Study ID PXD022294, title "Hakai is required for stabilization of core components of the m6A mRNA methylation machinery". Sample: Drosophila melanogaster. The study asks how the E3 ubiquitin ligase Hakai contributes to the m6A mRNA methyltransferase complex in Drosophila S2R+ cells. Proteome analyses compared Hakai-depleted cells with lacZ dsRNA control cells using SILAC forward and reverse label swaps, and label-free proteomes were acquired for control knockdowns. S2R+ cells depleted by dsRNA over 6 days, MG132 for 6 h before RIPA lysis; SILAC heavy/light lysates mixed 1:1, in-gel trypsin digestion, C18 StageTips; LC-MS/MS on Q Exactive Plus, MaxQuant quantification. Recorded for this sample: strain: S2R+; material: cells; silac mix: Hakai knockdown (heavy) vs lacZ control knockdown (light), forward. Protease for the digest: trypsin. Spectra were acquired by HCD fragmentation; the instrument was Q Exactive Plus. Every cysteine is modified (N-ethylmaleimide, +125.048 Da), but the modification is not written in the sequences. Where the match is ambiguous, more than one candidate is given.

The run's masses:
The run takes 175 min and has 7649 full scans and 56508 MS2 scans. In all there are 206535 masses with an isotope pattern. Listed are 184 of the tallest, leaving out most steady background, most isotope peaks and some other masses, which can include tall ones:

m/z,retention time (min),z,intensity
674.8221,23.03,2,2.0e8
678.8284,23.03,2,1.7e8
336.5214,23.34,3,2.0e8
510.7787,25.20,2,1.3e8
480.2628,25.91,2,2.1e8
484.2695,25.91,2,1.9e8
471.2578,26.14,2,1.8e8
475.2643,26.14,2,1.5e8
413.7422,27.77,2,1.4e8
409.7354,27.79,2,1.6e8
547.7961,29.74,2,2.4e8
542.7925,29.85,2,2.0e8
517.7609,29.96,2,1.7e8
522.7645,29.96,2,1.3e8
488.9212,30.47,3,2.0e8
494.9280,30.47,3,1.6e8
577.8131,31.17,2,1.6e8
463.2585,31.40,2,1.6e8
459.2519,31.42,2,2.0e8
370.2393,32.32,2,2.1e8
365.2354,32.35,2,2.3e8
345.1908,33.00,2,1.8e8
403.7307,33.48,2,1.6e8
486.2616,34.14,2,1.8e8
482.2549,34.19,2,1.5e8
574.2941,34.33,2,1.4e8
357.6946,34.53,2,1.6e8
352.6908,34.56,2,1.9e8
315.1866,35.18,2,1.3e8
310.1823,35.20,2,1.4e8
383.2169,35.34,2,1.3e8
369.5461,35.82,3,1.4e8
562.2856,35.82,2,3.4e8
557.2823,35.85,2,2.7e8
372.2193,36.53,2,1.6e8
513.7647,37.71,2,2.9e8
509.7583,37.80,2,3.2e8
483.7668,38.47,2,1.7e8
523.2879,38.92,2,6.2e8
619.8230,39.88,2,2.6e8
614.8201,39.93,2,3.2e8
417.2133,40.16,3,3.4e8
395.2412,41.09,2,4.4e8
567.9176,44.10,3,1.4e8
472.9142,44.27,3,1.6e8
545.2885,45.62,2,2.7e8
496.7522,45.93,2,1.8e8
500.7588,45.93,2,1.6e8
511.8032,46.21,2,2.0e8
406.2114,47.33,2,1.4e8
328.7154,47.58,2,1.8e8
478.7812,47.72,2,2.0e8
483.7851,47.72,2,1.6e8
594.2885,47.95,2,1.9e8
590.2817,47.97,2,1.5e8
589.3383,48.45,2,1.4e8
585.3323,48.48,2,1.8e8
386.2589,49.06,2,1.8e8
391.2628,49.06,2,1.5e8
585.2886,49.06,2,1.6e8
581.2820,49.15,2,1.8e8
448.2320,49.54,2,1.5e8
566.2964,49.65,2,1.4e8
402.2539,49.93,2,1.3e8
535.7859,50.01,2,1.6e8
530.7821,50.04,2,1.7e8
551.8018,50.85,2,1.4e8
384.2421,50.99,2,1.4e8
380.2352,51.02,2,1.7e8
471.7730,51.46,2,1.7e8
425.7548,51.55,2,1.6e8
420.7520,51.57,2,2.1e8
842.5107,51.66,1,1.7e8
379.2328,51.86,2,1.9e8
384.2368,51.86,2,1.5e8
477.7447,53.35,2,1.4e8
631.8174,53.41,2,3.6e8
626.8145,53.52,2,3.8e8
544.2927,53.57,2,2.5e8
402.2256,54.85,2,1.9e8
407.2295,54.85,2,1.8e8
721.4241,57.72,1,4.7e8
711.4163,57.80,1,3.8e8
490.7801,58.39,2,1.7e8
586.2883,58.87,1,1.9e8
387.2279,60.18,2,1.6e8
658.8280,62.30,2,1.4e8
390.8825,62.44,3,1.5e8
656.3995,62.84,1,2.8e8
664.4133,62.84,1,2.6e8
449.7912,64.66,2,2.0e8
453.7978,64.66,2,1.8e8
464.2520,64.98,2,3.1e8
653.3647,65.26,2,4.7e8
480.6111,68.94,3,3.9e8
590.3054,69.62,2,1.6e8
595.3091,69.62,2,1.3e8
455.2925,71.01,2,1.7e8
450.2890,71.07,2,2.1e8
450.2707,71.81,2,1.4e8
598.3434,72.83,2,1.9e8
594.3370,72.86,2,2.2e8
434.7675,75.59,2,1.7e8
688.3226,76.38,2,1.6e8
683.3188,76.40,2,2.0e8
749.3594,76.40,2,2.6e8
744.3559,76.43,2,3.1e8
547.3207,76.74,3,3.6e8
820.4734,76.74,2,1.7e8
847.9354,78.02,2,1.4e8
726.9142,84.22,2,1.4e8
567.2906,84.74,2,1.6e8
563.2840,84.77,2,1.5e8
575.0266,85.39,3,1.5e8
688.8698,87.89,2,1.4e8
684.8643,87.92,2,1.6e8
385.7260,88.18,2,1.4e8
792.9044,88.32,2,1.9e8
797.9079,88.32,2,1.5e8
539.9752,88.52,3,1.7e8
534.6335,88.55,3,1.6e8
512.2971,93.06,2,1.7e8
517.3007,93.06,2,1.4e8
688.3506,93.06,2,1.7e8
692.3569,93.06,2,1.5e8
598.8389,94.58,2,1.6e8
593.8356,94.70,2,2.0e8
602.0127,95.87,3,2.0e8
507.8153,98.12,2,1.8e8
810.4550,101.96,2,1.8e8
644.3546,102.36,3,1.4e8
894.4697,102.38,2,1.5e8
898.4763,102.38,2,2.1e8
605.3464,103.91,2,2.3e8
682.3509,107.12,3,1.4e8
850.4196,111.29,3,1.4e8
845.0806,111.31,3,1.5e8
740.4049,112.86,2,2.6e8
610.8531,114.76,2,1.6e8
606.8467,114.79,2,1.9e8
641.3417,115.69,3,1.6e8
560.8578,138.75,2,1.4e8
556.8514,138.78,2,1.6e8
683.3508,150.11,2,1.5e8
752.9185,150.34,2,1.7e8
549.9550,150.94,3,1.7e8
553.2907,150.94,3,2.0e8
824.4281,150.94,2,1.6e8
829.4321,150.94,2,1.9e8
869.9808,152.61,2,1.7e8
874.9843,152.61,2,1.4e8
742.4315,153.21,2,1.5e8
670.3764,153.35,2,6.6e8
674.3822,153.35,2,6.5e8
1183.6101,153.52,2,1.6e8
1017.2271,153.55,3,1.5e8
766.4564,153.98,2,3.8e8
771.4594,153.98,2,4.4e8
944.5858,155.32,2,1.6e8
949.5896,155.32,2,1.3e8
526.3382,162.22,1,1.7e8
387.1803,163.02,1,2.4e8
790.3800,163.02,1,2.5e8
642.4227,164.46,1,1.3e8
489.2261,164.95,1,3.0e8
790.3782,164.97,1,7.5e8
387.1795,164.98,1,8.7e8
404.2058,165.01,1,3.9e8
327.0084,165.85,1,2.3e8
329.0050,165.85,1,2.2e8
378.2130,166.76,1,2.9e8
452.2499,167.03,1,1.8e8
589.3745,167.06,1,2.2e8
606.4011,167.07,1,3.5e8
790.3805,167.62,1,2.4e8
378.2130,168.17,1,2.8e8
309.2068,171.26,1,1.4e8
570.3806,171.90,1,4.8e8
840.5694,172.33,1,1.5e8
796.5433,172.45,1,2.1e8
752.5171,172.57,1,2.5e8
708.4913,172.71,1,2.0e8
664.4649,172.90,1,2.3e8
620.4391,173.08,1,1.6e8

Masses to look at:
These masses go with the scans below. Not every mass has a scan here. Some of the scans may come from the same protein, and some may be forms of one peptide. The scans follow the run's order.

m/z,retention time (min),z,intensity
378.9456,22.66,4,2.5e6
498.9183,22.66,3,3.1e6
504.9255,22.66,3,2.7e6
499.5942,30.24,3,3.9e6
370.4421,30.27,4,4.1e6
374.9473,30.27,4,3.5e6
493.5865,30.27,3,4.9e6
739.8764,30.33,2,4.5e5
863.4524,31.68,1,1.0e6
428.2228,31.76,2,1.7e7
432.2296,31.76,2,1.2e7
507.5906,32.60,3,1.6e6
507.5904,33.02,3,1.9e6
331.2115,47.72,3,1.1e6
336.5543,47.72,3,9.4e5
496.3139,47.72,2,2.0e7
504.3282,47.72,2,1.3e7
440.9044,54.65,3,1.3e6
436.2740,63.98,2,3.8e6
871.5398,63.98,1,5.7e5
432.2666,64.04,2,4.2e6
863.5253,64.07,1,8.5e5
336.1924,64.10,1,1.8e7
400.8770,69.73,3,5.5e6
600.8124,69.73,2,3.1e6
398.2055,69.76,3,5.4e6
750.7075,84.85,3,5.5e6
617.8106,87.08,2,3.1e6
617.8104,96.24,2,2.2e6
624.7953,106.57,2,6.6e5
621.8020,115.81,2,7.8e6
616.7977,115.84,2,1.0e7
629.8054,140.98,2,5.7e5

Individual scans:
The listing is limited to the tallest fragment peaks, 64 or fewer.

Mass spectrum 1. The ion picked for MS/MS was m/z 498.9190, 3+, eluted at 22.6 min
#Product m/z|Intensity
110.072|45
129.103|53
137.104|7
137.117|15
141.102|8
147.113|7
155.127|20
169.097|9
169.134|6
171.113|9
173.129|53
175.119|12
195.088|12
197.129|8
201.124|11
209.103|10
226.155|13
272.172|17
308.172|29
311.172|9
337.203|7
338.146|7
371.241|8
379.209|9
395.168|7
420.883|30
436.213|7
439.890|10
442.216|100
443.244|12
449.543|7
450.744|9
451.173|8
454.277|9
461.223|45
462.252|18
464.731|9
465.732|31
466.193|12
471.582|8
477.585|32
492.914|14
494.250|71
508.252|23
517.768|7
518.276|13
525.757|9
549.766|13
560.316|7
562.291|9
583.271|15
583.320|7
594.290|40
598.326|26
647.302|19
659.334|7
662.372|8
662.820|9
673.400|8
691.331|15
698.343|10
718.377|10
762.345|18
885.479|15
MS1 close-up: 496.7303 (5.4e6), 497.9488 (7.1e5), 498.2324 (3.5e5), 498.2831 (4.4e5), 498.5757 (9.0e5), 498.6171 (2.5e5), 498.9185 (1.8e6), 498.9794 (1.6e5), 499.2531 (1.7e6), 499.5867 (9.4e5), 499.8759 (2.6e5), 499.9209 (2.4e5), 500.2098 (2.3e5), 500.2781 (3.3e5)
What it could be:
#1 LGHAEPKDEM[Oxidation]VPR (99%)
From: CG9135 protein (Dmel\CG9135, Q9VMI5)
Identified fragments: 110.072: imm. H, 171.113: b2, 175.119: y1, 272.172: y2, 308.172: b3, 338.146: int HAE, 371.241: y3, 379.209: b4, 395.168: int GHAE, 442.216: y11^3, 454.277: y4-64, 461.223: y12^3, 462.252: y8-64^2, 477.585: prec-64^3, 492.914: prec-18^3, 494.250: y8^2, 508.252: b5, 518.276: y4, 549.766: y9-18^2, 562.291: y10-64^2, 583.320: y5-64, 594.290: y10^2, 659.334: y12-64^2, 662.820: y11^2, 691.331: y12^2, 698.343: y6-64, 762.345: y6

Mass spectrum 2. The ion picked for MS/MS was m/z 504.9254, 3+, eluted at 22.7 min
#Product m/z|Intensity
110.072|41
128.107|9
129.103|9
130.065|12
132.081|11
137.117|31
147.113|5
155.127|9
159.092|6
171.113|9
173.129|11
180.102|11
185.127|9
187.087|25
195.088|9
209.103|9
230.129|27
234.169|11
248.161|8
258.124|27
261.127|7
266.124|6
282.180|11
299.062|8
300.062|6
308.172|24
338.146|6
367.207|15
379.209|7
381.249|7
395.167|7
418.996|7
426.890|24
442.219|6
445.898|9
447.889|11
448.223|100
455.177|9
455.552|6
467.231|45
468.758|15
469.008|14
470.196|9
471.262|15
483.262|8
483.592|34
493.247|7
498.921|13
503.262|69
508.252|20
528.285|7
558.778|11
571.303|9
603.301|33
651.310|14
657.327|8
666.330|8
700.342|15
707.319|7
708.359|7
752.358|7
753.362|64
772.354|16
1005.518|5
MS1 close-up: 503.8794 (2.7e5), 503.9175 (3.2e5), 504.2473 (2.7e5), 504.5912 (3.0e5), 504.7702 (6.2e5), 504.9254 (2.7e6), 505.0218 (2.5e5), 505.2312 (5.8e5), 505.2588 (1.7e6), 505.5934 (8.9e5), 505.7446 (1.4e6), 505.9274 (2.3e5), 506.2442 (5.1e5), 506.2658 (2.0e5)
Compared with scan 1, this peptide measures about 18.02 Da heavier. Shared peaks include that scan's b2, b3, b4 and b5. Shifted by that mass, divided by the ion's charge: scan 1's y8^2 to 503.262, y10^2 to 603.301, y11^3 to 448.223, y12^2 to 700.342, y12^3 to 467.231.
What it could be:
#1 LGHAEPK[Label:13C(6)15N(2)]DEM[Oxidation]VPR[Label:13C(6)15N(4)] (99%)
From: CG9135 protein (Dmel\CG9135, Q9VMI5)
Identified fragments: 110.072: imm. H, 171.113: b2, 185.127: y1, 266.124: int GHA, 282.180: y2, 308.172: b3, 338.146: int HAE, 379.209: b4, 381.249: y3, 395.167: int GHAE, 448.223: y11^3, 467.231: y12^3, 471.262: y8-64^2, 483.592: prec-64^3, 493.247: b9^2, 498.921: prec-18^3, 503.262: y8^2, 508.252: b5, 528.285: y4, 558.778: y9-18^2, 571.303: y10-64^2, 603.301: y10^2, 657.327: y5, 700.342: y12^2, 708.359: y6-64, 772.354: y6, 1005.518: y8

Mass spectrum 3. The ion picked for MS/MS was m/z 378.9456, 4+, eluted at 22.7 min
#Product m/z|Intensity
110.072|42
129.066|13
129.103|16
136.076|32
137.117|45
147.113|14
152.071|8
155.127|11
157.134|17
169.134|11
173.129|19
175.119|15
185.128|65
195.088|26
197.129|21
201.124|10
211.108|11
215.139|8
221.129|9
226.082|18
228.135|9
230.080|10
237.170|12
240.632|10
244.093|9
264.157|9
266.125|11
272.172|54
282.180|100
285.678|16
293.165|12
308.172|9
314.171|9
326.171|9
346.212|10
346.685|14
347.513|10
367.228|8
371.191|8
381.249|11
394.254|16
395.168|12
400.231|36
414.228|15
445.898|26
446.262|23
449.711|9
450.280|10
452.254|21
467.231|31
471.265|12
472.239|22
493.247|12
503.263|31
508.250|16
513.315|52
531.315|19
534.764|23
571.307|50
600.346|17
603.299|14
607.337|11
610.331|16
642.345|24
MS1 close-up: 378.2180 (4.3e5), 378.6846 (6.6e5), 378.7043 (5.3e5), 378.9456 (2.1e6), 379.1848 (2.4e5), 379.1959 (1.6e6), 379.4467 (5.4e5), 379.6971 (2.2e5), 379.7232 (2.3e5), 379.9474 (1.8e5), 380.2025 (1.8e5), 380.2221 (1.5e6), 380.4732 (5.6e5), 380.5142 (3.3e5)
The same neutral mass as scan 2, in a different charge state and at about the same time. Recurring here: scan 2's b5, b9^2, y1, y2, y3, y8^2, y10^2 and y12^3.
What it could be:
#1 LGHAEPK[Label:13C(6)15N(2)]DEM[Oxidation]VPR[Label:13C(6)15N(4)] (99%)
From: CG9135 protein (Dmel\CG9135, Q9VMI5)
Identified fragments: 110.072: imm. H, 185.128: y1, 266.125: int GHA, 282.180: y2, 308.172: b3, 381.249: y3, 395.168: int GHAE, 467.231: y12^3, 471.265: y8-64^2, 493.247: b9^2, 503.263: y8^2, 508.250: b5, 571.307: y10-64^2, 603.299: y10^2

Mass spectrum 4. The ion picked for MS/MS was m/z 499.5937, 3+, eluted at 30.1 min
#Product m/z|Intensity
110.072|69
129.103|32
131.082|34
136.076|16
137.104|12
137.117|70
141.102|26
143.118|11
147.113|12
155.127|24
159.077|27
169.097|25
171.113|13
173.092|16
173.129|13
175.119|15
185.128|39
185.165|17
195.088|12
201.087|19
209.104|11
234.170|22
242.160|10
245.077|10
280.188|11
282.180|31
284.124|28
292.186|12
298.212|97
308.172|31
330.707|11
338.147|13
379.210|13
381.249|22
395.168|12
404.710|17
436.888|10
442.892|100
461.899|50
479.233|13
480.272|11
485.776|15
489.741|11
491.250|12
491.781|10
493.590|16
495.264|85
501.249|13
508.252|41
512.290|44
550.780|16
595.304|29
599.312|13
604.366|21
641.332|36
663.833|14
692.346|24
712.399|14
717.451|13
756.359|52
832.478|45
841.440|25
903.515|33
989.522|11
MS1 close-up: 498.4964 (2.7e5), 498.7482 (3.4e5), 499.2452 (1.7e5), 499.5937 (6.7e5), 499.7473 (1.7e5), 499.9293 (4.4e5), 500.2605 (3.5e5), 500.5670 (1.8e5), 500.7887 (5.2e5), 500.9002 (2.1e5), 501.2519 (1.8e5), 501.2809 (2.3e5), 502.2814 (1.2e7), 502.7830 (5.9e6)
Against scan 3, this peptide measures about 15.99 Da lighter. Shared peaks include that scan's b3, b5, y1, y2 and y3. Shifted by that mass, divided by the ion's charge: that scan's y8^2 to 495.264, y10^2 to 595.304, y12^3 to 461.899.
What it could be:
#1 LGHAEPK[Label:13C(6)15N(2)]DEMVPR[Label:13C(6)15N(4)] (99%)
From: CG9135 protein (Dmel\CG9135, Q9VMI5)
Identified fragments: 110.072: imm. H, 143.118: a2, 171.113: b2, 185.128: y1, 282.180: y2, 308.172: b3, 338.147: int HAE, 379.210: b4, 381.249: y3, 395.168: int GHAE, 442.892: y11^3, 461.899: y12^3, 493.590: prec-18^3, 495.264: y8^2, 508.252: b5, 512.290: y4, 550.780: y9-18^2, 595.304: y10^2, 641.332: y5, 663.833: y11^2, 692.346: y12^2, 756.359: y6, 989.522: y8

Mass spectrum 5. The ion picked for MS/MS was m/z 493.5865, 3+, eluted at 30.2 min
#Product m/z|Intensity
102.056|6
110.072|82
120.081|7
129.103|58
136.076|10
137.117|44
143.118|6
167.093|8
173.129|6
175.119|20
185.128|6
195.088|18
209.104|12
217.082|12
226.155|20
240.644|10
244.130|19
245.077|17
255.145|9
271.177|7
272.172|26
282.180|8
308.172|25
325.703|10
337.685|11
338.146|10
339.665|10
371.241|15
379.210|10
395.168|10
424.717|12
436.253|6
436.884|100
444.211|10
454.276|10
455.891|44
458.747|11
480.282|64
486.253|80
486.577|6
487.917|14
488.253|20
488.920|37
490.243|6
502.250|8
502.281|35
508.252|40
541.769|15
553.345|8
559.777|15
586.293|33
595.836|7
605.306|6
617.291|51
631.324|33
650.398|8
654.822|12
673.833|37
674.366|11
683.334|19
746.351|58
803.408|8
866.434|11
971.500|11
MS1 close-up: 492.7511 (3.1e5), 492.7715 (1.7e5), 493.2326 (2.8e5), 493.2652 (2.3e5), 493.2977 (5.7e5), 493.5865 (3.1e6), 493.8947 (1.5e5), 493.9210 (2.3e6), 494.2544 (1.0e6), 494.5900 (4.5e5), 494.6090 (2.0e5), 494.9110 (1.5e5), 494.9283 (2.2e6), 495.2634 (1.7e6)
Compared with scan 1, this peptide measures about 16.00 Da lighter. Recurring here: scan 1's b3, b4, b5, y1, y2 and y3. Moved by the same mass, divided by the ion's charge: that scan's y4 to 502.281, y6 to 746.351, y8^2 to 486.253, y10^2 to 586.293, y11^2 to 654.822.
What it could be:
#1 LGHAEPKDEMVPR (99%)
From: CG9135 protein (Dmel\CG9135, Q9VMI5)
Identified fragments: 102.056: imm. E, 110.072: imm. H, 143.118: a2, 167.093: int GH-28, 175.119: y1, 195.088: int GH, 209.104: int HA, 217.082: int DE-28, 226.155: int PK, 244.130: int KD, 245.077: int DE, 255.145: y2-17, 272.172: y2, 308.172: b3, 338.146: int HAE, 371.241: y3, 379.210: b4, 395.168: int GHAE, 424.717: b8^2, 436.884: y11^3, 455.891: y12^3, 486.253: y8^2, 490.243: b5-18, 502.281: y4, 508.252: b5, 541.769: y9-18^2, 586.293: y10^2, 605.306: b6, 631.324: y5, 654.822: y11^2, 683.334: y12^2, 746.351: y6, 971.500: y8

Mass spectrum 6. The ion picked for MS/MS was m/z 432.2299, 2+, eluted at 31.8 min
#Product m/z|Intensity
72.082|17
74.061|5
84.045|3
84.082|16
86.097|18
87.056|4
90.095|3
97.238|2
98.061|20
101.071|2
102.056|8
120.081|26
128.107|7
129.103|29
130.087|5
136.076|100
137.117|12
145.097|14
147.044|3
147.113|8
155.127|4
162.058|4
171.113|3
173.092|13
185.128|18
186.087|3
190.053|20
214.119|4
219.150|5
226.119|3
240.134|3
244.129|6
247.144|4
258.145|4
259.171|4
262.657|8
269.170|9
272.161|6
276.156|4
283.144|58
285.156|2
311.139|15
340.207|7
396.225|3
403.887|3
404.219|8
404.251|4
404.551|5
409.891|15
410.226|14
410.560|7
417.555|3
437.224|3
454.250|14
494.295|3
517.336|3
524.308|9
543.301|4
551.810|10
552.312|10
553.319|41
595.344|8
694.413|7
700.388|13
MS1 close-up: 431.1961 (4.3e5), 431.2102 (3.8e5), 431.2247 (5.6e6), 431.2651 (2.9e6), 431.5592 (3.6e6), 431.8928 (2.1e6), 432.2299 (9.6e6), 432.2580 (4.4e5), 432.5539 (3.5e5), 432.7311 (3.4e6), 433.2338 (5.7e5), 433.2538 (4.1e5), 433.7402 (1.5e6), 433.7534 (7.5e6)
What it could be:
#1 YFVNANK[Label:13C(6)15N(2)] (99%)
From: CG9135 protein (Dmel\CG9135, Q9VMI5)
Identified fragments: 72.082: imm. V, 87.056: imm. N, 120.081: imm. F, 136.076: imm. Y, 137.117: y1-18, 155.127: y1, 186.087: int NA, 214.119: int VN, 219.150: int FV-28, 247.144: int FV, 269.170: y2, 283.144: a2, 285.156: int VNA, 311.139: b2, 340.207: y3, 437.224: y4-17, 454.250: y4, 553.319: y5, 700.388: y6

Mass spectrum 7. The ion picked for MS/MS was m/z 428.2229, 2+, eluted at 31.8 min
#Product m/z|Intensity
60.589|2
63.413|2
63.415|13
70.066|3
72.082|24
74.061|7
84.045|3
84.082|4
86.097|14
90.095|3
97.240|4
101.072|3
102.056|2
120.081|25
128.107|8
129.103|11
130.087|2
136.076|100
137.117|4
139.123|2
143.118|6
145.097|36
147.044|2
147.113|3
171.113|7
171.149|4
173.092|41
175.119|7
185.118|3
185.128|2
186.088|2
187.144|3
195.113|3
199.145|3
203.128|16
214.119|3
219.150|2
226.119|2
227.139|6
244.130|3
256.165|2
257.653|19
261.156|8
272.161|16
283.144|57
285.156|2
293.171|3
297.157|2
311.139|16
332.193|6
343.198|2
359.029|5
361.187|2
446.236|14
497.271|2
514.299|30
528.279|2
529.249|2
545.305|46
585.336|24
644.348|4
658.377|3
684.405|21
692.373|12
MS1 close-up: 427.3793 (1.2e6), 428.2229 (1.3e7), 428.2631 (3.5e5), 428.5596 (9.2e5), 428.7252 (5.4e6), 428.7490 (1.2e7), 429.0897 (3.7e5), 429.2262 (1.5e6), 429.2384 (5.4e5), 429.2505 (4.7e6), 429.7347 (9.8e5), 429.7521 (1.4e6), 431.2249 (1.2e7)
Against scan 6, the neutral mass is about 8.01 Da lighter. Shared peaks include that scan's b2. Moved by the same mass: that scan's y1 to 147.113, y2 to 261.156, y3 to 332.193, y4 to 446.236, y5 to 545.305.
What it could be:
#1 YFVNANK (99%)
From: CG9135 protein (Dmel\CG9135, Q9VMI5)
Identified fragments: 72.082: imm. V, 84.082: imm. K-17, 120.081: imm. F, 129.103: y1-18, 130.087: y1-17, 136.076: imm. Y, 147.113: y1, 186.088: int NA, 214.119: int VN, 244.130: y2-17, 261.156: y2, 283.144: a2, 285.156: int VNA, 311.139: b2, 332.193: y3, 361.187: int FVN, 446.236: y4, 528.279: y5-17, 545.305: y5, 692.373: y6
Probably co-isolated: TAVAPIER (2+, m/z 428.75): 173.092: b2, 175.119: y1, 272.161: b3, 343.198: b4, 514.299: y4, 585.336: y5, 684.405: y6

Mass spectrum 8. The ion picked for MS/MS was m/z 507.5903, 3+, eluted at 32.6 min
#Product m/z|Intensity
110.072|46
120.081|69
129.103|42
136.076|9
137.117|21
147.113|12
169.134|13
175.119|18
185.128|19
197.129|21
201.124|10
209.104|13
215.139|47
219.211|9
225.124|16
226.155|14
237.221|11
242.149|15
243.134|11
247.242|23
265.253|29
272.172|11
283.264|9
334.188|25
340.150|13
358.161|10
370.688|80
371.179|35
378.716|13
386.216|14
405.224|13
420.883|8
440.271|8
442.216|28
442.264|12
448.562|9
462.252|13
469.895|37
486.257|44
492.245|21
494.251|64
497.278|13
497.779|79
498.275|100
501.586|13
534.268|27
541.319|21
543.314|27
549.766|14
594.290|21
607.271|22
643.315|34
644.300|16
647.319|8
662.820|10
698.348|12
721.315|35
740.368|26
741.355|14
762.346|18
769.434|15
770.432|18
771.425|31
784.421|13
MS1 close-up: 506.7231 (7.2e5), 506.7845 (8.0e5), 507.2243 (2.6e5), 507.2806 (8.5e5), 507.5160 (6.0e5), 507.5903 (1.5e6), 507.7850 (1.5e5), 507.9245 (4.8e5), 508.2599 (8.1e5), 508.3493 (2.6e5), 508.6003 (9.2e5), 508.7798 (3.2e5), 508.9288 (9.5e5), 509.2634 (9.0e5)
Against scan 1, this peptide measures about 26.01 Da heavier. Recurring here: scan 1's y1, y2, y6, y8^2, y10^2, y11^2 and y11^3. Shifted by that mass: that scan's b2 to 197.129, b3 to 334.188, b4 to 405.224, b5 to 534.268.
What it could be:
#1 [Delta:H(2)C(2)]-LGHAEPKDEM[Oxidation]VPR (80%)
#2 something else (20%)
From: CG9135 protein (Dmel\CG9135, Q9VMI5), if the peptide is right
Identified fragments: 110.072: imm. H, 169.134: a2, 175.119: y1, 197.129: b2, 272.172: y2, 334.188: b3, 405.224: b4, 442.216: y11^3, 462.252: y8-64^2, 486.257: prec-64^3, 494.251: y8^2, 501.586: prec-18^3, 534.268: b5, 549.766: y9-18^2, 594.290: y10^2, 647.319: y5, 662.820: y11^2, 698.348: y6-64, 762.346: y6

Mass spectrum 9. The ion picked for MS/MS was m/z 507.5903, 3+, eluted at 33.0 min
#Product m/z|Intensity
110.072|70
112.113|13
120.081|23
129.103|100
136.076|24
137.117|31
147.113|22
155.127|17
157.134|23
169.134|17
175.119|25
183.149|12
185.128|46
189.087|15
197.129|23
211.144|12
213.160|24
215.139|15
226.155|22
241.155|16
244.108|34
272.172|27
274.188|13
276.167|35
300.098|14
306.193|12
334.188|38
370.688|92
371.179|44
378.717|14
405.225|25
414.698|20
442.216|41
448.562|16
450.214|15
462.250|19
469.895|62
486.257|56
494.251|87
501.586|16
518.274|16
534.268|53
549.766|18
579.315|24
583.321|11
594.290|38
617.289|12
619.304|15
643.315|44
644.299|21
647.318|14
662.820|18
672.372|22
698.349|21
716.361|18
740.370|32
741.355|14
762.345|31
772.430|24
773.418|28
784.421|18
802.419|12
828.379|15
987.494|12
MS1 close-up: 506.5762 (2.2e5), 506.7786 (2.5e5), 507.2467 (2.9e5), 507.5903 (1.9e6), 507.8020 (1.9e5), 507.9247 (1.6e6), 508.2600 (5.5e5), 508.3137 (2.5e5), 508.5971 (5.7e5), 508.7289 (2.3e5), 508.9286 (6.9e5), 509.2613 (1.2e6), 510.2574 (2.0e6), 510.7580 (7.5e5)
Against scan 1, the neutral mass is about 26.01 Da heavier. Recurring here: scan 1's y1, y2, y4, y6, y8^2, y10^2, y11^2 and y11^3. Moved by the same mass: scan 1's b2 to 197.129, b3 to 334.188, b4 to 405.225, b5 to 534.268.
What it could be:
#1 [Delta:H(2)C(2)]-LGHAEPKDEM[Oxidation]VPR (85%)
#2 something else (15%)
From: CG9135 protein (Dmel\CG9135, Q9VMI5)
Identified fragments: 110.072: imm. H, 112.113: a1, 169.134: a2, 175.119: y1, 197.129: b2, 272.172: y2, 306.193: a3, 334.188: b3, 405.225: b4, 442.216: y11^3, 462.250: y8-64^2, 486.257: prec-64^3, 494.251: y8^2, 501.586: prec-18^3, 518.274: y4, 534.268: b5, 549.766: y9-18^2, 583.321: y5-64, 594.290: y10^2, 647.318: y5, 662.820: y11^2, 698.349: y6-64, 762.345: y6, 987.494: y8

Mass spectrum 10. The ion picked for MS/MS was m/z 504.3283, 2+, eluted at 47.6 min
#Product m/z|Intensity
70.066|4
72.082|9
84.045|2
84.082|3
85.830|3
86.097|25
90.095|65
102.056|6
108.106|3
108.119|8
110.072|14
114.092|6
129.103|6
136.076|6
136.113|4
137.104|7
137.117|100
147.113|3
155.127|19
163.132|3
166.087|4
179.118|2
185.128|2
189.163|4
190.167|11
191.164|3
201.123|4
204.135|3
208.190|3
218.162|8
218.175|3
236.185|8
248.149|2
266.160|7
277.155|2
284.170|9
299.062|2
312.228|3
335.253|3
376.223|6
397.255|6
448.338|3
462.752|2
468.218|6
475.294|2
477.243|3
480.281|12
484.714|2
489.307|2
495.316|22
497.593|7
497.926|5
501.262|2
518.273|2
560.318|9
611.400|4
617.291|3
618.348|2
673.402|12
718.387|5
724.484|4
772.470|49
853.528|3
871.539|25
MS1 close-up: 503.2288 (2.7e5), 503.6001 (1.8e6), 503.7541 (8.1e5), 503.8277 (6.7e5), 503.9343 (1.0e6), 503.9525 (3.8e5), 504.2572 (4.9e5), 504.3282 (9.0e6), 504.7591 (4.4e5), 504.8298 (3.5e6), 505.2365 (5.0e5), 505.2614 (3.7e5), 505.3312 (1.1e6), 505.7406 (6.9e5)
What it could be:
#1 K[Label:13C(6)15N(2)]VVLYIEK[Label:13C(6)15N(2)] (99%)
From: CG9135 protein (Dmel\CG9135, Q9VMI5)
Identified fragments: 72.082: imm. V, 84.045: imm. E-18, 86.097: imm. L/I, 102.056: imm. E, 136.076: imm. Y, 137.117: y1-18, 155.127: y1, 208.190: a2, 218.175: b2-18, 236.185: b2, 266.160: y2-18, 284.170: y2, 312.228: int VVL, 335.253: b3, 376.223: int VLY, 397.255: y3, 448.338: b4, 475.294: int VVLY, 489.307: int VLYI, 560.318: y4, 611.400: b5, 673.402: y5, 724.484: b6, 772.470: y6, 853.528: b7, 871.539: y7

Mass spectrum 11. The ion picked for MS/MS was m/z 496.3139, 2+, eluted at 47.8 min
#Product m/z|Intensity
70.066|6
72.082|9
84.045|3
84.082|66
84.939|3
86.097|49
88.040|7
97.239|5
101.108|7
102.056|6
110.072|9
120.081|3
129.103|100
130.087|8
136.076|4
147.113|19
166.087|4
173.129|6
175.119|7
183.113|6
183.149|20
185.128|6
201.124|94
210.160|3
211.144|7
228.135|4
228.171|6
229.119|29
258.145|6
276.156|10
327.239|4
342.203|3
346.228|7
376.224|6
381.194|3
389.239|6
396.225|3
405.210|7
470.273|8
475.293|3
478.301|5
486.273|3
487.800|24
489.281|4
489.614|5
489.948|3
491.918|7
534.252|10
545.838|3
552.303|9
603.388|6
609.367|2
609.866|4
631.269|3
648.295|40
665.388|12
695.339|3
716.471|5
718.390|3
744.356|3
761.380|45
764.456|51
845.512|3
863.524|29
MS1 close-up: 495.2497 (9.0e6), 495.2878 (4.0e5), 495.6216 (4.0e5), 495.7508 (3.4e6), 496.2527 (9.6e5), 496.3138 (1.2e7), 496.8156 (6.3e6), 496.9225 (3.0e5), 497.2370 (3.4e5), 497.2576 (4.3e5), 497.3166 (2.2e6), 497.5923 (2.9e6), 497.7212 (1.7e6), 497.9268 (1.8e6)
What it could be:
#1 KVVLYIEK (99%)
From: CG9135 protein (Dmel\CG9135, Q9VMI5)
Identified fragments: 72.082: imm. V, 84.045: imm. E-18, 84.082: imm. K-17, 86.097: imm. L/I, 101.108: a1, 102.056: imm. E, 129.103: y1-18, 130.087: y1-17, 136.076: imm. Y, 147.113: y1, 210.160: b2-18, 211.144: b2-17, 228.171: b2, 258.145: y2-18, 276.156: y2, 327.239: b3, 376.224: int VLY, 389.239: y3, 475.293: int VVLY, 487.800: prec-17^2, 552.303: y4, 603.388: b5, 665.388: y5, 716.471: b6, 764.456: y6, 845.512: b7, 863.524: y7

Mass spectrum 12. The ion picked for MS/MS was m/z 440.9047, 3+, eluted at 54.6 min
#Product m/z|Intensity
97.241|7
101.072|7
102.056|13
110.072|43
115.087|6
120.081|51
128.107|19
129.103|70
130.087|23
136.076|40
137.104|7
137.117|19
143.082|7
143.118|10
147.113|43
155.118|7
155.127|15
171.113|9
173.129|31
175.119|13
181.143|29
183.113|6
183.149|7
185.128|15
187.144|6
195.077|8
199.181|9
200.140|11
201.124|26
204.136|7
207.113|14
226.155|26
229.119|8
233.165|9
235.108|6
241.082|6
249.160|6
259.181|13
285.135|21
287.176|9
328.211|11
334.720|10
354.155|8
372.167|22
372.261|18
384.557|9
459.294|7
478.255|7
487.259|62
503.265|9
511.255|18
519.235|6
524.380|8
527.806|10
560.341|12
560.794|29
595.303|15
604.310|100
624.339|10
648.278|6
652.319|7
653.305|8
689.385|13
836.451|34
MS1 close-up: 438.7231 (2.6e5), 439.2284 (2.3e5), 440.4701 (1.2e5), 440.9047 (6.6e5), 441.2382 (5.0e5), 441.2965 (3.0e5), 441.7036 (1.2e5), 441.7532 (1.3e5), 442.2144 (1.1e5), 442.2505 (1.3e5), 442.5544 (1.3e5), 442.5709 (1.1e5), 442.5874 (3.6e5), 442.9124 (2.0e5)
What it could be:
#1 LSFHFETSPKK (99%)
From: CG9135 protein (Dmel\CG9135, Q9VMI5)
Identified fragments: 102.056: imm. E, 110.072: imm. H, 120.081: imm. F, 129.103: y1-18, 130.087: y1-17, 147.113: y1, 173.129: a2, 183.113: b2-18, 201.124: b2, 207.113: int SF-28, 226.155: int PK, 235.108: int SF, 285.135: int FH, 354.155: int SFH-18, 372.167: int SFH, 372.261: y3, 459.294: y4, 478.255: y8-18^2, 487.259: y8^2, 519.235: int SFHF, 560.341: y5, 560.794: y9^2, 595.303: y10-18^2, 604.310: y10^2, 689.385: y6, 836.451: y7

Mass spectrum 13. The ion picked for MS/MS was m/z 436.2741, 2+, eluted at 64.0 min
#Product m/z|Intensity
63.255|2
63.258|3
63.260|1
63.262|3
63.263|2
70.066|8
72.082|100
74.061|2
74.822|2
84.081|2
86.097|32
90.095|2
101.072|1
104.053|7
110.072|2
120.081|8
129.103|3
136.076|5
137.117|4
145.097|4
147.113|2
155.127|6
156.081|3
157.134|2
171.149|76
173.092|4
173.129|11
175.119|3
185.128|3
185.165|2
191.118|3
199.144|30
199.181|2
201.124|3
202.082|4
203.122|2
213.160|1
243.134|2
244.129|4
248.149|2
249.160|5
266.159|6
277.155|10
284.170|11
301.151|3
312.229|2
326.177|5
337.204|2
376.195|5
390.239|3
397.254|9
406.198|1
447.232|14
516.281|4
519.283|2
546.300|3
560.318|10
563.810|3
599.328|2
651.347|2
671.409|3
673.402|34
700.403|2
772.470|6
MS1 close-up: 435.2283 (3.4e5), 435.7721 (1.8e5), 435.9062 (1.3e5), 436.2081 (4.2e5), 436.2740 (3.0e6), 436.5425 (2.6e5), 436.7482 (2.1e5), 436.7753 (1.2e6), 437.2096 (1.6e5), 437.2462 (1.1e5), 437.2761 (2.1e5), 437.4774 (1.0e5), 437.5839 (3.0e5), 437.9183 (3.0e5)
Compared with scan 10, the neutral mass is about 136.11 Da lighter. Shared peaks include that scan's y1, y2, y3, y4, y5 and y6. Moved by the same mass: that scan's b3 to 199.144 (b2 here), b4 to 312.229 (b3 here).
What it could be:
#1 VVLYIEK[Label:13C(6)15N(2)] (99%)
From: CG9135 protein (Dmel\CG9135, Q9VMI5)
Identified fragments: 72.082: imm. V, 86.097: imm. L/I, 136.076: imm. Y, 137.117: y1-18, 155.127: y1, 171.149: a2, 185.165: int VL-28, 199.144: b2, 213.160: int VL, 243.134: int IE, 249.160: int LY-28, 266.159: y2-18, 277.155: int LY, 284.170: y2, 312.229: b3, 337.204: y5^2, 390.239: int LYI, 397.254: y3, 406.198: int YIE, 519.283: int LYIE, 560.318: y4, 673.402: y5, 772.470: y6

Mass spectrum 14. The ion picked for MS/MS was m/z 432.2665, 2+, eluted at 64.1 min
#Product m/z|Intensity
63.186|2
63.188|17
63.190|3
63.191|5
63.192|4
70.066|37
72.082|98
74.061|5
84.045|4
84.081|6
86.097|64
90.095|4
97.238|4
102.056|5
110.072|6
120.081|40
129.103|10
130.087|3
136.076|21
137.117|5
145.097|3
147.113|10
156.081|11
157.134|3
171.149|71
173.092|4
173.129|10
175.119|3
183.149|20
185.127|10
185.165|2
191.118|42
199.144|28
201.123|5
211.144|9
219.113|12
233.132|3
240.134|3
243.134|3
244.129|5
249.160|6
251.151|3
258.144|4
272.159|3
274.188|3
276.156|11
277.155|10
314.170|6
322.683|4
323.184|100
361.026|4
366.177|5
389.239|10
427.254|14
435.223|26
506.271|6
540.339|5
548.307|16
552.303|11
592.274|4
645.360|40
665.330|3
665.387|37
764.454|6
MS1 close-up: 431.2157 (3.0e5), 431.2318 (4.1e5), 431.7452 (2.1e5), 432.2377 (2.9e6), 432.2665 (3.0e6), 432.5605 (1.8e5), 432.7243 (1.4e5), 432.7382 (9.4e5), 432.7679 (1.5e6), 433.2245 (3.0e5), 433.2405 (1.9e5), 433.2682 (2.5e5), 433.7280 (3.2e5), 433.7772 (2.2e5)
Compared with scan 13, the neutral mass is about 8.02 Da lighter. Recurring here: that scan's b2. Shifted by that mass: scan 13's y1 to 147.113, y2 to 276.156, y3 to 389.239, y4 to 552.303, y5 to 665.387.
What it could be:
#1 VVLYIEK (99%)
From: CG9135 protein (Dmel\CG9135, Q9VMI5)
Identified fragments: 72.082: imm. V, 84.045: imm. E-18, 84.081: imm. K-17, 86.097: imm. L/I, 102.056: imm. E, 129.103: y1-18, 130.087: y1-17, 136.076: imm. Y, 147.113: y1, 171.149: a2, 199.144: b2, 243.134: int IE, 249.160: int LY-28, 258.144: y2-18, 276.156: y2, 277.155: int LY, 389.239: y3, 552.303: y4, 665.387: y5, 764.454: y6

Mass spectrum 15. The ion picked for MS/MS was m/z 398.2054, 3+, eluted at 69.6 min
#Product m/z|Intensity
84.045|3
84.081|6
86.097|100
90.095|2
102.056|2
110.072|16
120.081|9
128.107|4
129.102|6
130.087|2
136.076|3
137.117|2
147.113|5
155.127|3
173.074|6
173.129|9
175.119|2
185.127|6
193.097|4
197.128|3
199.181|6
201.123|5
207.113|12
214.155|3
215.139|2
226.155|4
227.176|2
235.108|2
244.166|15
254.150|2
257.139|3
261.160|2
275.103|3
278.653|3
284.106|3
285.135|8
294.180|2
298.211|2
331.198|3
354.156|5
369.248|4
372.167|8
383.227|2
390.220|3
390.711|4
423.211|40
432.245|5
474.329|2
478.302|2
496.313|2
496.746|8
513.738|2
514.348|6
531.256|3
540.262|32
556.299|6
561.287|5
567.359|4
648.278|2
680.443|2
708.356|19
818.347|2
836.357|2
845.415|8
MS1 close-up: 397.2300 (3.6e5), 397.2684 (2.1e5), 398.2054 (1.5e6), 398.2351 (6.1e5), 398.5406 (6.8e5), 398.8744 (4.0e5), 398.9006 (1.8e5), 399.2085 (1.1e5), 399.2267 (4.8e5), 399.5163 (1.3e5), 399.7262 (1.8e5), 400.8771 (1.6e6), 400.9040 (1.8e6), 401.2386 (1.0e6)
Against scan 12, the neutral mass is about 128.10 Da lighter. Shared peaks include that scan's b2 and y1. Shifted by that mass: scan 12's y3 to 244.166 (y2 here), y4 to 331.198 (y3 here), y5 to 432.245 (y4 here), y6 to 561.287 (y5 here), y7 to 708.356 (y6 here).
What it could be:
#1 LSFHFETSPK (99%)
From: CG9135 protein (Dmel\CG9135, Q9VMI5)
Identified fragments: 84.045: imm. E-18, 84.081: imm. K-17, 86.097: imm. L/I, 102.056: imm. E, 110.072: imm. H, 120.081: imm. F, 129.102: y1-18, 130.087: y1-17, 147.113: y1, 173.129: a2, 201.123: b2, 207.113: int SF-28, 226.155: y2-18, 235.108: int SF, 244.166: y2, 257.139: int FH-28, 285.135: int FH, 331.198: y3, 354.156: int SFH-18, 372.167: int SFH, 423.211: y7^2, 432.245: y4, 496.746: y8^2, 531.256: y9-18^2, 540.262: y9^2, 561.287: y5, 708.356: y6, 845.415: y7

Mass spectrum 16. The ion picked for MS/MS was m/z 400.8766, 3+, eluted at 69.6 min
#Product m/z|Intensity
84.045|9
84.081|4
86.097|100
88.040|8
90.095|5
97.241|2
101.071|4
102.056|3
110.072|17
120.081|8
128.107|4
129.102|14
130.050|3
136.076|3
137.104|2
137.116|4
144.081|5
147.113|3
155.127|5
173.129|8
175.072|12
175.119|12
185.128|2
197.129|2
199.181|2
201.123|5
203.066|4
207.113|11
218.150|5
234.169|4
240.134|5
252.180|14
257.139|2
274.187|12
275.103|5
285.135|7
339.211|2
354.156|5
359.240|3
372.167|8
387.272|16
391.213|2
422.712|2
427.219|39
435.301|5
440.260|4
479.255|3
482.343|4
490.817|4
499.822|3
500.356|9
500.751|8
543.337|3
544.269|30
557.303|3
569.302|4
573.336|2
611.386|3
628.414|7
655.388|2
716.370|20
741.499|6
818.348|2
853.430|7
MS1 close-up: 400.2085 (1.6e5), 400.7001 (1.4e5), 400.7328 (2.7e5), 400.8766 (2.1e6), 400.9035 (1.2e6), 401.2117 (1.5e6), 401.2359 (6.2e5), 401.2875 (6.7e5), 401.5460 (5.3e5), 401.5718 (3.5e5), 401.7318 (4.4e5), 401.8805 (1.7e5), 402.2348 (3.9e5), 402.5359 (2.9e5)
Compared with scan 15, the neutral mass is about 8.01 Da heavier. Shared peaks include scan 15's b2. Shifted by that mass: that scan's y1 to 155.127, y2 to 252.180, y3 to 339.211, y4 to 440.260, y5 to 569.302.
What it could be:
#1 LSFHFETSPK[Label:13C(6)15N(2)] (99%)
From: CG9135 protein (Dmel\CG9135, Q9VMI5)
Identified fragments: 84.045: imm. E-18, 86.097: imm. L/I, 102.056: imm. E, 110.072: imm. H, 120.081: imm. F, 137.116: y1-18, 155.127: y1, 173.129: a2, 201.123: b2, 234.169: y2-18, 252.180: y2, 257.139: int FH-28, 285.135: int FH, 339.211: y3, 354.156: int SFH-18, 372.167: int SFH, 427.219: y7^2, 440.260: y4, 500.751: y8^2, 544.269: y9^2, 569.302: y5, 716.370: y6, 853.430: y7

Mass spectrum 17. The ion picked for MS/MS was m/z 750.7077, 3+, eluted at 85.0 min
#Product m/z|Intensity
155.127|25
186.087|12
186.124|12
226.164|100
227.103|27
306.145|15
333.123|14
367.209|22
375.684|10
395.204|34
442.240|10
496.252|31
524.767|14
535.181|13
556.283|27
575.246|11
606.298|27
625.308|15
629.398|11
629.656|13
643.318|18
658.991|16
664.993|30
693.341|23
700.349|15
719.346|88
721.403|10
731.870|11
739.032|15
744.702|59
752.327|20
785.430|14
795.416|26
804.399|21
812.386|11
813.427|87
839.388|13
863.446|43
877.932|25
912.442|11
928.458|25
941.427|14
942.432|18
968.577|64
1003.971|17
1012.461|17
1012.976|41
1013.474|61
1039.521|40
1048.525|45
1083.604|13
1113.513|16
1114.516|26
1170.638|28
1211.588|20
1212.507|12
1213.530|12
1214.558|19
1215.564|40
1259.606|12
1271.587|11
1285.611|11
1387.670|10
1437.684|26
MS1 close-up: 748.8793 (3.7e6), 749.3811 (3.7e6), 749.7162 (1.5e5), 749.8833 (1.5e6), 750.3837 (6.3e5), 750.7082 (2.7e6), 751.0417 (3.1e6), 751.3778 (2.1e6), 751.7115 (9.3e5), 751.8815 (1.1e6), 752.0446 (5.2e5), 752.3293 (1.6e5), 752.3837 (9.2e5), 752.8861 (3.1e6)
What it could be:
#1 GSLHTFGLPEYGQLGHNTDAK[Label:13C(6)15N(2)] (99%)
From: CG9135 protein (Dmel\CG9135, Q9VMI5)
Identified fragments: 155.127: y1, 186.087: int GQ, 226.164: y2, 227.103: int PE, 306.145: int TFG, 367.209: a4, 375.684: y7^2, 395.204: b4, 442.240: y4, 496.252: b5, 524.767: y10^2, 556.283: y5, 575.246: int PEYGQ, 606.298: y11^2, 625.308: b6-18, 643.318: b6, 664.993: y18^3, 693.341: y6, 719.346: y13^2, 744.702: prec-18^3, 785.430: a8, 795.416: b8-18, 804.399: y15^2, 813.427: b8, 863.446: y8, 877.932: y16^2, 928.458: y17^2, 1003.971: b19-18^2, 1012.976: b19^2, 1013.474: b19^2 isotope, 1039.521: b10, 1048.525: y10, 1211.588: y11, 1259.606: b12, 1387.670: b13, 1437.684: y13

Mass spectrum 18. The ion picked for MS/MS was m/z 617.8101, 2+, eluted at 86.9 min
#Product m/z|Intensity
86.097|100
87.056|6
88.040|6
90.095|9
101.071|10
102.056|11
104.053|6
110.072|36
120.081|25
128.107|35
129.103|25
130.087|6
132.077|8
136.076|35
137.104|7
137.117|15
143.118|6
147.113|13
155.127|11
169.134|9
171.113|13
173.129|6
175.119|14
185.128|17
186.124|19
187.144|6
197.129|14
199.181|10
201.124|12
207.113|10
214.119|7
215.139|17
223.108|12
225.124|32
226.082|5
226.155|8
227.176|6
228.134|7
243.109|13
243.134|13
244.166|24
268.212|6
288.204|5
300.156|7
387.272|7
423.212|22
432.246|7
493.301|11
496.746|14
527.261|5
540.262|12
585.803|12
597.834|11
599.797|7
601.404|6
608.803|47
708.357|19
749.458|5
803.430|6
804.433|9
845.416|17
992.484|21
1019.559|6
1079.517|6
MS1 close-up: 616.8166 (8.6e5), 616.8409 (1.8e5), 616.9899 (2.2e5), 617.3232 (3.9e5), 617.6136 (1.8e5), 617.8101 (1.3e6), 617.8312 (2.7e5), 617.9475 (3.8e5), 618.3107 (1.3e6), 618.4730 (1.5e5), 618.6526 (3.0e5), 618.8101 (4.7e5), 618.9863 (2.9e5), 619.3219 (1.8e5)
Against scan 15, this peptide measures about 42.01 Da heavier. Recurring here: that scan's y1, y2, y4, y6, y7, y7^2, y8^2 and y9^2. Shifted by that mass: scan 15's b2 to 243.134.
What it could be:
#1 [Acetyl]-LSFHFETSPK (85%)
#2 something else (15%)
From: CG9135 protein (Dmel\CG9135, Q9VMI5)
Identified fragments: 86.097: imm. L/I, 102.056: imm. E, 110.072: imm. H, 120.081: imm. F, 128.107: a1, 129.103: y1-18, 130.087: y1-17, 147.113: y1, 215.139: a2, 225.124: b2-18, 226.155: y2-18, 243.134: b2, 244.166: y2, 423.212: y7^2, 432.246: y4, 496.746: y8^2, 527.261: b4, 540.262: y9^2, 608.803: prec-18^2, 708.357: y6, 845.416: y7, 992.484: y8, 1079.517: y9

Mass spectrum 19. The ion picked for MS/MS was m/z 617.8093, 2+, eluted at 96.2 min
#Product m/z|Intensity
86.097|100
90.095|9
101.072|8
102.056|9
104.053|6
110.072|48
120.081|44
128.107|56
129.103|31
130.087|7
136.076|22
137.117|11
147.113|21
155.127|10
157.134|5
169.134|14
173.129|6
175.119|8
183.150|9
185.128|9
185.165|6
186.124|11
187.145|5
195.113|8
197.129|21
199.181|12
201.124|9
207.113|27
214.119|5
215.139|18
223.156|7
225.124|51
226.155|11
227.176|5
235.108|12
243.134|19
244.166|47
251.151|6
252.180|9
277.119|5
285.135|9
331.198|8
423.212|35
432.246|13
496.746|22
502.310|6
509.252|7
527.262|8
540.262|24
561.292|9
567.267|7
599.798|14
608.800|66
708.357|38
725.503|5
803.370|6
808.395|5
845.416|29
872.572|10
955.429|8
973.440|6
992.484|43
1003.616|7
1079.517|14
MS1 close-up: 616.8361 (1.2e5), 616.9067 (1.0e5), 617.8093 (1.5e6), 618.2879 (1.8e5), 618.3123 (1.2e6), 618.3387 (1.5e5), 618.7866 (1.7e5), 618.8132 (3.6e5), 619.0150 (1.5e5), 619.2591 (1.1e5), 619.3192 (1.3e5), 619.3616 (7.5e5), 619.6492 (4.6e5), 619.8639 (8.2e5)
The same precursor as scan 18, but 9 min later. Recurring here: scan 18's y4, y6, y7, y7^2, y8, y8^2, y9 and y9^2.
What it could be:
#1 [Acetyl]-LSFHFETSPK (85%)
#2 something else (15%)
From: CG9135 protein (Dmel\CG9135, Q9VMI5)
Identified fragments: 86.097: imm. L/I, 102.056: imm. E, 110.072: imm. H, 120.081: imm. F, 128.107: a1, 129.103: y1-18, 130.087: y1-17, 147.113: y1, 207.113: int SF-28, 215.139: a2, 225.124: b2-18, 226.155: y2-18, 235.108: int SF, 243.134: b2, 244.166: y2, 277.119: int FE, 285.135: int FH, 331.198: y3, 423.212: y7^2, 432.246: y4, 496.746: y8^2, 509.252: b4-18, 527.262: b4, 540.262: y9^2, 561.292: y5, 608.800: prec-18^2, 708.357: y6, 803.370: b6, 845.416: y7, 973.440: b8-18, 992.484: y8, 1079.517: y9

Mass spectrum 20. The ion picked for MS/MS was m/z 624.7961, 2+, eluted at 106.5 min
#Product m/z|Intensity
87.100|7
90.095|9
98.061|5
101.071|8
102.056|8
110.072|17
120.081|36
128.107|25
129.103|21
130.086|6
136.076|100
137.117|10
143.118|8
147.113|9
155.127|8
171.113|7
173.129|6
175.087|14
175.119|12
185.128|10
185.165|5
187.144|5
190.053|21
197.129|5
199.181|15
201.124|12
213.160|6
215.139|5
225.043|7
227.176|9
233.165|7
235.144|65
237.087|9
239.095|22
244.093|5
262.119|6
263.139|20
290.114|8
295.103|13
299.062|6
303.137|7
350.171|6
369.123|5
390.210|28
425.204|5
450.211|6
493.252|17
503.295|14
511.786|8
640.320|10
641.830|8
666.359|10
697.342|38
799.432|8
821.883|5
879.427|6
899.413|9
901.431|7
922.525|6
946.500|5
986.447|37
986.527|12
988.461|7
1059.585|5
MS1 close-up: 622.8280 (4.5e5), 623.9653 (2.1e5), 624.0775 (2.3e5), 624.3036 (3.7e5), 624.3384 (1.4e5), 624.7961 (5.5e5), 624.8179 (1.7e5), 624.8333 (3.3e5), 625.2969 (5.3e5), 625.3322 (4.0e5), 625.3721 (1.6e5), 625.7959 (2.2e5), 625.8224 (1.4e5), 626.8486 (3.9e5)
What it could be:
#1 VYSW[Oxidation]GFGGFGR (90%)
From: CG9135 protein (Dmel\CG9135, Q9VMI5)
Identified fragments: 120.081: imm. F, 136.076: imm. Y, 175.119: y1, 235.144: a2, 262.119: int GFG, 263.139: b2, 290.114: int SW[Oxidation], 350.171: b3, 450.211: y8^2, 493.252: y5, 640.320: y6, 697.342: y7, 899.413: y8, 986.447: y9

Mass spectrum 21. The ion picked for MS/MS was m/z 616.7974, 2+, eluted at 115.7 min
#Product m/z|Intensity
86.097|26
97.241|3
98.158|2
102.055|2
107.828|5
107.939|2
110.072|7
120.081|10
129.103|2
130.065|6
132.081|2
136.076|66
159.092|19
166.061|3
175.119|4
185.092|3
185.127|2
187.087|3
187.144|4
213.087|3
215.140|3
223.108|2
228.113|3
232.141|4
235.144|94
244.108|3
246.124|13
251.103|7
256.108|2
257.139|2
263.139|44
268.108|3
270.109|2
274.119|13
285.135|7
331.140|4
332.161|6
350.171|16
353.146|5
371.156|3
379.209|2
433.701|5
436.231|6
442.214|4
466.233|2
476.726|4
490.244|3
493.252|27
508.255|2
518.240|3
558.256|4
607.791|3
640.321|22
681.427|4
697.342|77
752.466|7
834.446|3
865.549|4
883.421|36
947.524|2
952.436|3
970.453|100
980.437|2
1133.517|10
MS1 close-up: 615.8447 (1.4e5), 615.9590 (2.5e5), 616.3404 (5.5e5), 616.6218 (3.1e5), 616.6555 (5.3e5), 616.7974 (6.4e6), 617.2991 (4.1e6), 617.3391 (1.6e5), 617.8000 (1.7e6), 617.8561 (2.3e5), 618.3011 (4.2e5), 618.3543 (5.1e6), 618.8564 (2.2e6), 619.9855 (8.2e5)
Against scan 20, this peptide measures about 16.00 Da lighter. Shared peaks include scan 20's b2, b3, y1, y5, y6 and y7. Shifted by that mass, divided by the ion's charge: that scan's y8 to 883.421, y8^2 to 442.214, y9 to 970.453.
What it could be:
#1 VYSWGFGGFGR (99%)
From: CG9135 protein (Dmel\CG9135, Q9VMI5)
Identified fragments: 120.081: imm. F, 136.076: imm. Y, 159.092: imm. W, 175.119: y1, 223.108: int YS-28, 232.141: y2, 235.144: a2, 244.108: int WG, 246.124: int SW-28, 251.103: int YS, 256.108: int SW-18, 263.139: b2, 274.119: int SW, 331.140: int SWG, 332.161: b3-18, 350.171: b3, 379.209: y3, 433.701: y8-17^2, 436.231: y4, 442.214: y8^2, 476.726: y9-18^2, 493.252: y5, 518.240: b4-18, 558.256: y10-18^2, 607.791: prec-18^2, 640.321: y6, 697.342: y7, 883.421: y8, 952.436: y9-18, 970.453: y9, 1133.517: y10

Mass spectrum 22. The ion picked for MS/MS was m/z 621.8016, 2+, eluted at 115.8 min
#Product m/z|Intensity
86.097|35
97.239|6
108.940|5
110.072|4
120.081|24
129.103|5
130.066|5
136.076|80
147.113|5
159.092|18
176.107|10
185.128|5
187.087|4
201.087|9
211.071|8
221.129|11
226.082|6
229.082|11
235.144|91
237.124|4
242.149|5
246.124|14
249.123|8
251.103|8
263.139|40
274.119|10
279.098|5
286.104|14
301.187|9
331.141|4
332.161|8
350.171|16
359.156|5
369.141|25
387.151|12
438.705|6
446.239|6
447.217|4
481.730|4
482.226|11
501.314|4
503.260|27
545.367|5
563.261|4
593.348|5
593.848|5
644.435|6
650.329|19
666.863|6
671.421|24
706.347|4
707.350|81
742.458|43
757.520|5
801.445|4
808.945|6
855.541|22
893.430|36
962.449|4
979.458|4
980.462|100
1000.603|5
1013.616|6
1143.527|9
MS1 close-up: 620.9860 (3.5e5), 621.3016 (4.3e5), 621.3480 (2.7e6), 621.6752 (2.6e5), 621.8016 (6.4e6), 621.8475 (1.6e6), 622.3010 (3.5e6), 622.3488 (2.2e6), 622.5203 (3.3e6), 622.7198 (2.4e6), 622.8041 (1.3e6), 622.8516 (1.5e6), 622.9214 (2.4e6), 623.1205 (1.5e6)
Against scan 21, the neutral mass is about 10.01 Da heavier. Shared peaks include scan 21's b2 and b3. Shifted by that mass: that scan's y1 to 185.128, y2 to 242.149, y4 to 446.239, y5 to 503.260, y6 to 650.329.
What it could be:
#1 VYSWGFGGFGR[Label:13C(6)15N(4)] (99%)
From: CG9135 protein (Dmel\CG9135, Q9VMI5)
Identified fragments: 120.081: imm. F, 136.076: imm. Y, 159.092: imm. W, 185.128: y1, 235.144: a2, 242.149: y2, 246.124: int SW-28, 251.103: int YS, 263.139: b2, 274.119: int SW, 331.141: int SWG, 332.161: b3-18, 350.171: b3, 438.705: y8-17^2, 446.239: y4, 447.217: y8^2, 481.730: y9-18^2, 482.226: y9-17^2, 503.260: y5, 563.261: y10-18^2, 650.329: y6, 707.350: y7, 893.430: y8, 962.449: y9-18, 980.462: y9, 1143.527: y10

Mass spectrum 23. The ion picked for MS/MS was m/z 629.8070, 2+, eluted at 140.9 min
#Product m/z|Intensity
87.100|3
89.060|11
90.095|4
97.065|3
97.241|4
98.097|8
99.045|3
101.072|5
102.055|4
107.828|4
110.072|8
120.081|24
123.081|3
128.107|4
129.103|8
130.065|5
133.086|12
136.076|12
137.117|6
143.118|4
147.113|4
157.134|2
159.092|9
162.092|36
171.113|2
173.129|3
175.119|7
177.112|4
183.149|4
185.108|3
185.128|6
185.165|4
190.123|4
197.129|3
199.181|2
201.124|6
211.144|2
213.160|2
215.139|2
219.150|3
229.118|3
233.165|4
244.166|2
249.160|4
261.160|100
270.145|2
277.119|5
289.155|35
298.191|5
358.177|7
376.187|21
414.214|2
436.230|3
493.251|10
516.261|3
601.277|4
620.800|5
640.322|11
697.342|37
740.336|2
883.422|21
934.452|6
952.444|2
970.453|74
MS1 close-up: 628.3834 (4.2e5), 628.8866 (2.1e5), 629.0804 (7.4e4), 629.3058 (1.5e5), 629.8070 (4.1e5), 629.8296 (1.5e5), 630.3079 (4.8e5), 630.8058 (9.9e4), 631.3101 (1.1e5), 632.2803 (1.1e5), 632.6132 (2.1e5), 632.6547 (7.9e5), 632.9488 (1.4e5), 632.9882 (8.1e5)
Relative to scan 21, this peptide measures about 26.02 Da heavier. The peaks in common include scan 21's y1, y4, y5, y6, y7, y8 and y9. Shifted by that mass: scan 21's b2 to 289.155, b3 to 376.187.
What it could be:
#1 [Delta:H(2)C(2)]-VYSWGFGGFGR (55%)
#2 something else (45%)
From: CG9135 protein (Dmel\CG9135, Q9VMI5), if the peptide is right
Identified fragments: 98.097: a1, 120.081: imm. F, 136.076: imm. Y, 159.092: imm. W, 175.119: y1, 261.160: a2, 289.155: b2, 358.177: b3-18, 376.187: b3, 436.230: y4, 493.251: y5, 601.277: b5-18, 620.800: prec-18^2, 640.322: y6, 697.342: y7, 883.422: y8, 952.444: y9-18, 970.453: y9

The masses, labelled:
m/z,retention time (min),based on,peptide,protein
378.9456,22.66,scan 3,LGHAEPK[Label:13C(6)15N(2)]DEM[Oxidation]VPR[Label:13C(6)15N(4)],CG9135 protein (Q9VMI5)
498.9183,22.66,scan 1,LGHAEPKDEM[Oxidation]VPR,CG9135 protein (Q9VMI5)
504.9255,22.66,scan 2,LGHAEPK[Label:13C(6)15N(2)]DEM[Oxidation]VPR[Label:13C(6)15N(4)],CG9135 protein (Q9VMI5)
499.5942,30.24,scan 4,LGHAEPK[Label:13C(6)15N(2)]DEMVPR[Label:13C(6)15N(4)],CG9135 protein (Q9VMI5)
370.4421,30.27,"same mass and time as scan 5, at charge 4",LGHAEPKDEMVPR,CG9135 protein (Q9VMI5)
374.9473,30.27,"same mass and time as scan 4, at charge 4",LGHAEPK[Label:13C(6)15N(2)]DEMVPR[Label:13C(6)15N(4)],CG9135 protein (Q9VMI5)
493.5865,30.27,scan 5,LGHAEPKDEMVPR,CG9135 protein (Q9VMI5)
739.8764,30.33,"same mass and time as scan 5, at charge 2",LGHAEPKDEMVPR,CG9135 protein (Q9VMI5)
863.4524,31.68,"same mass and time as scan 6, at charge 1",YFVNANK[Label:13C(6)15N(2)],CG9135 protein (Q9VMI5)
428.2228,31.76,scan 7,YFVNANK,CG9135 protein (Q9VMI5)
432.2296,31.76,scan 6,YFVNANK[Label:13C(6)15N(2)],CG9135 protein (Q9VMI5)
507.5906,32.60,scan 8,[Delta:H(2)C(2)]-LGHAEPKDEM[Oxidation]VPR (uncertain),"CG9135 protein (Q9VMI5), if the peptide is right"
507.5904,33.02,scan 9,[Delta:H(2)C(2)]-LGHAEPKDEM[Oxidation]VPR,CG9135 protein (Q9VMI5)
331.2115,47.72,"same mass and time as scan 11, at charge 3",KVVLYIEK,CG9135 protein (Q9VMI5)
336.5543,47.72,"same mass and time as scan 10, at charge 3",K[Label:13C(6)15N(2)]VVLYIEK[Label:13C(6)15N(2)],CG9135 protein (Q9VMI5)
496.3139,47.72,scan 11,KVVLYIEK,CG9135 protein (Q9VMI5)
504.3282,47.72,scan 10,K[Label:13C(6)15N(2)]VVLYIEK[Label:13C(6)15N(2)],CG9135 protein (Q9VMI5)
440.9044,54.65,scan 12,LSFHFETSPKK,CG9135 protein (Q9VMI5)
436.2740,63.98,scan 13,VVLYIEK[Label:13C(6)15N(2)],CG9135 protein (Q9VMI5)
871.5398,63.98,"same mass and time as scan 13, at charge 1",VVLYIEK[Label:13C(6)15N(2)],CG9135 protein (Q9VMI5)
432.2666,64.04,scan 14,VVLYIEK,CG9135 protein (Q9VMI5)
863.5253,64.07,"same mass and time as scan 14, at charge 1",VVLYIEK,CG9135 protein (Q9VMI5)
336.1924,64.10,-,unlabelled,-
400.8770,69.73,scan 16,LSFHFETSPK[Label:13C(6)15N(2)],CG9135 protein (Q9VMI5)
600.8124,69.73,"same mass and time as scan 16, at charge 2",LSFHFETSPK[Label:13C(6)15N(2)],CG9135 protein (Q9VMI5)
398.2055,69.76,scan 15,LSFHFETSPK,CG9135 protein (Q9VMI5)
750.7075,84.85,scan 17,GSLHTFGLPEYGQLGHNTDAK[Label:13C(6)15N(2)],CG9135 protein (Q9VMI5)
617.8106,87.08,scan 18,[Acetyl]-LSFHFETSPK,CG9135 protein (Q9VMI5)
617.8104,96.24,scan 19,[Acetyl]-LSFHFETSPK,CG9135 protein (Q9VMI5)
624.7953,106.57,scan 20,VYSW[Oxidation]GFGGFGR,CG9135 protein (Q9VMI5)
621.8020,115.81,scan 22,VYSWGFGGFGR[Label:13C(6)15N(4)],CG9135 protein (Q9VMI5)
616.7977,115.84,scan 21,VYSWGFGGFGR,CG9135 protein (Q9VMI5)
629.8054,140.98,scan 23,[Delta:H(2)C(2)]-VYSWGFGGFGR (uncertain),"CG9135 protein (Q9VMI5), if the peptide is right"

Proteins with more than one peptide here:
- Scans 1, 2, 3, 4, 5, 6, 7, 9, 10, 11, 12, 13, 14, 15, 16, 17, 18, 19, 20, 21 and 22: 8 peptides of CG9135 protein (Dmel\CG9135, Q9VMI5). These scans cover residues 240-285 and 318-341 of its 487 residues. Scans 8 and 23 may belong here too.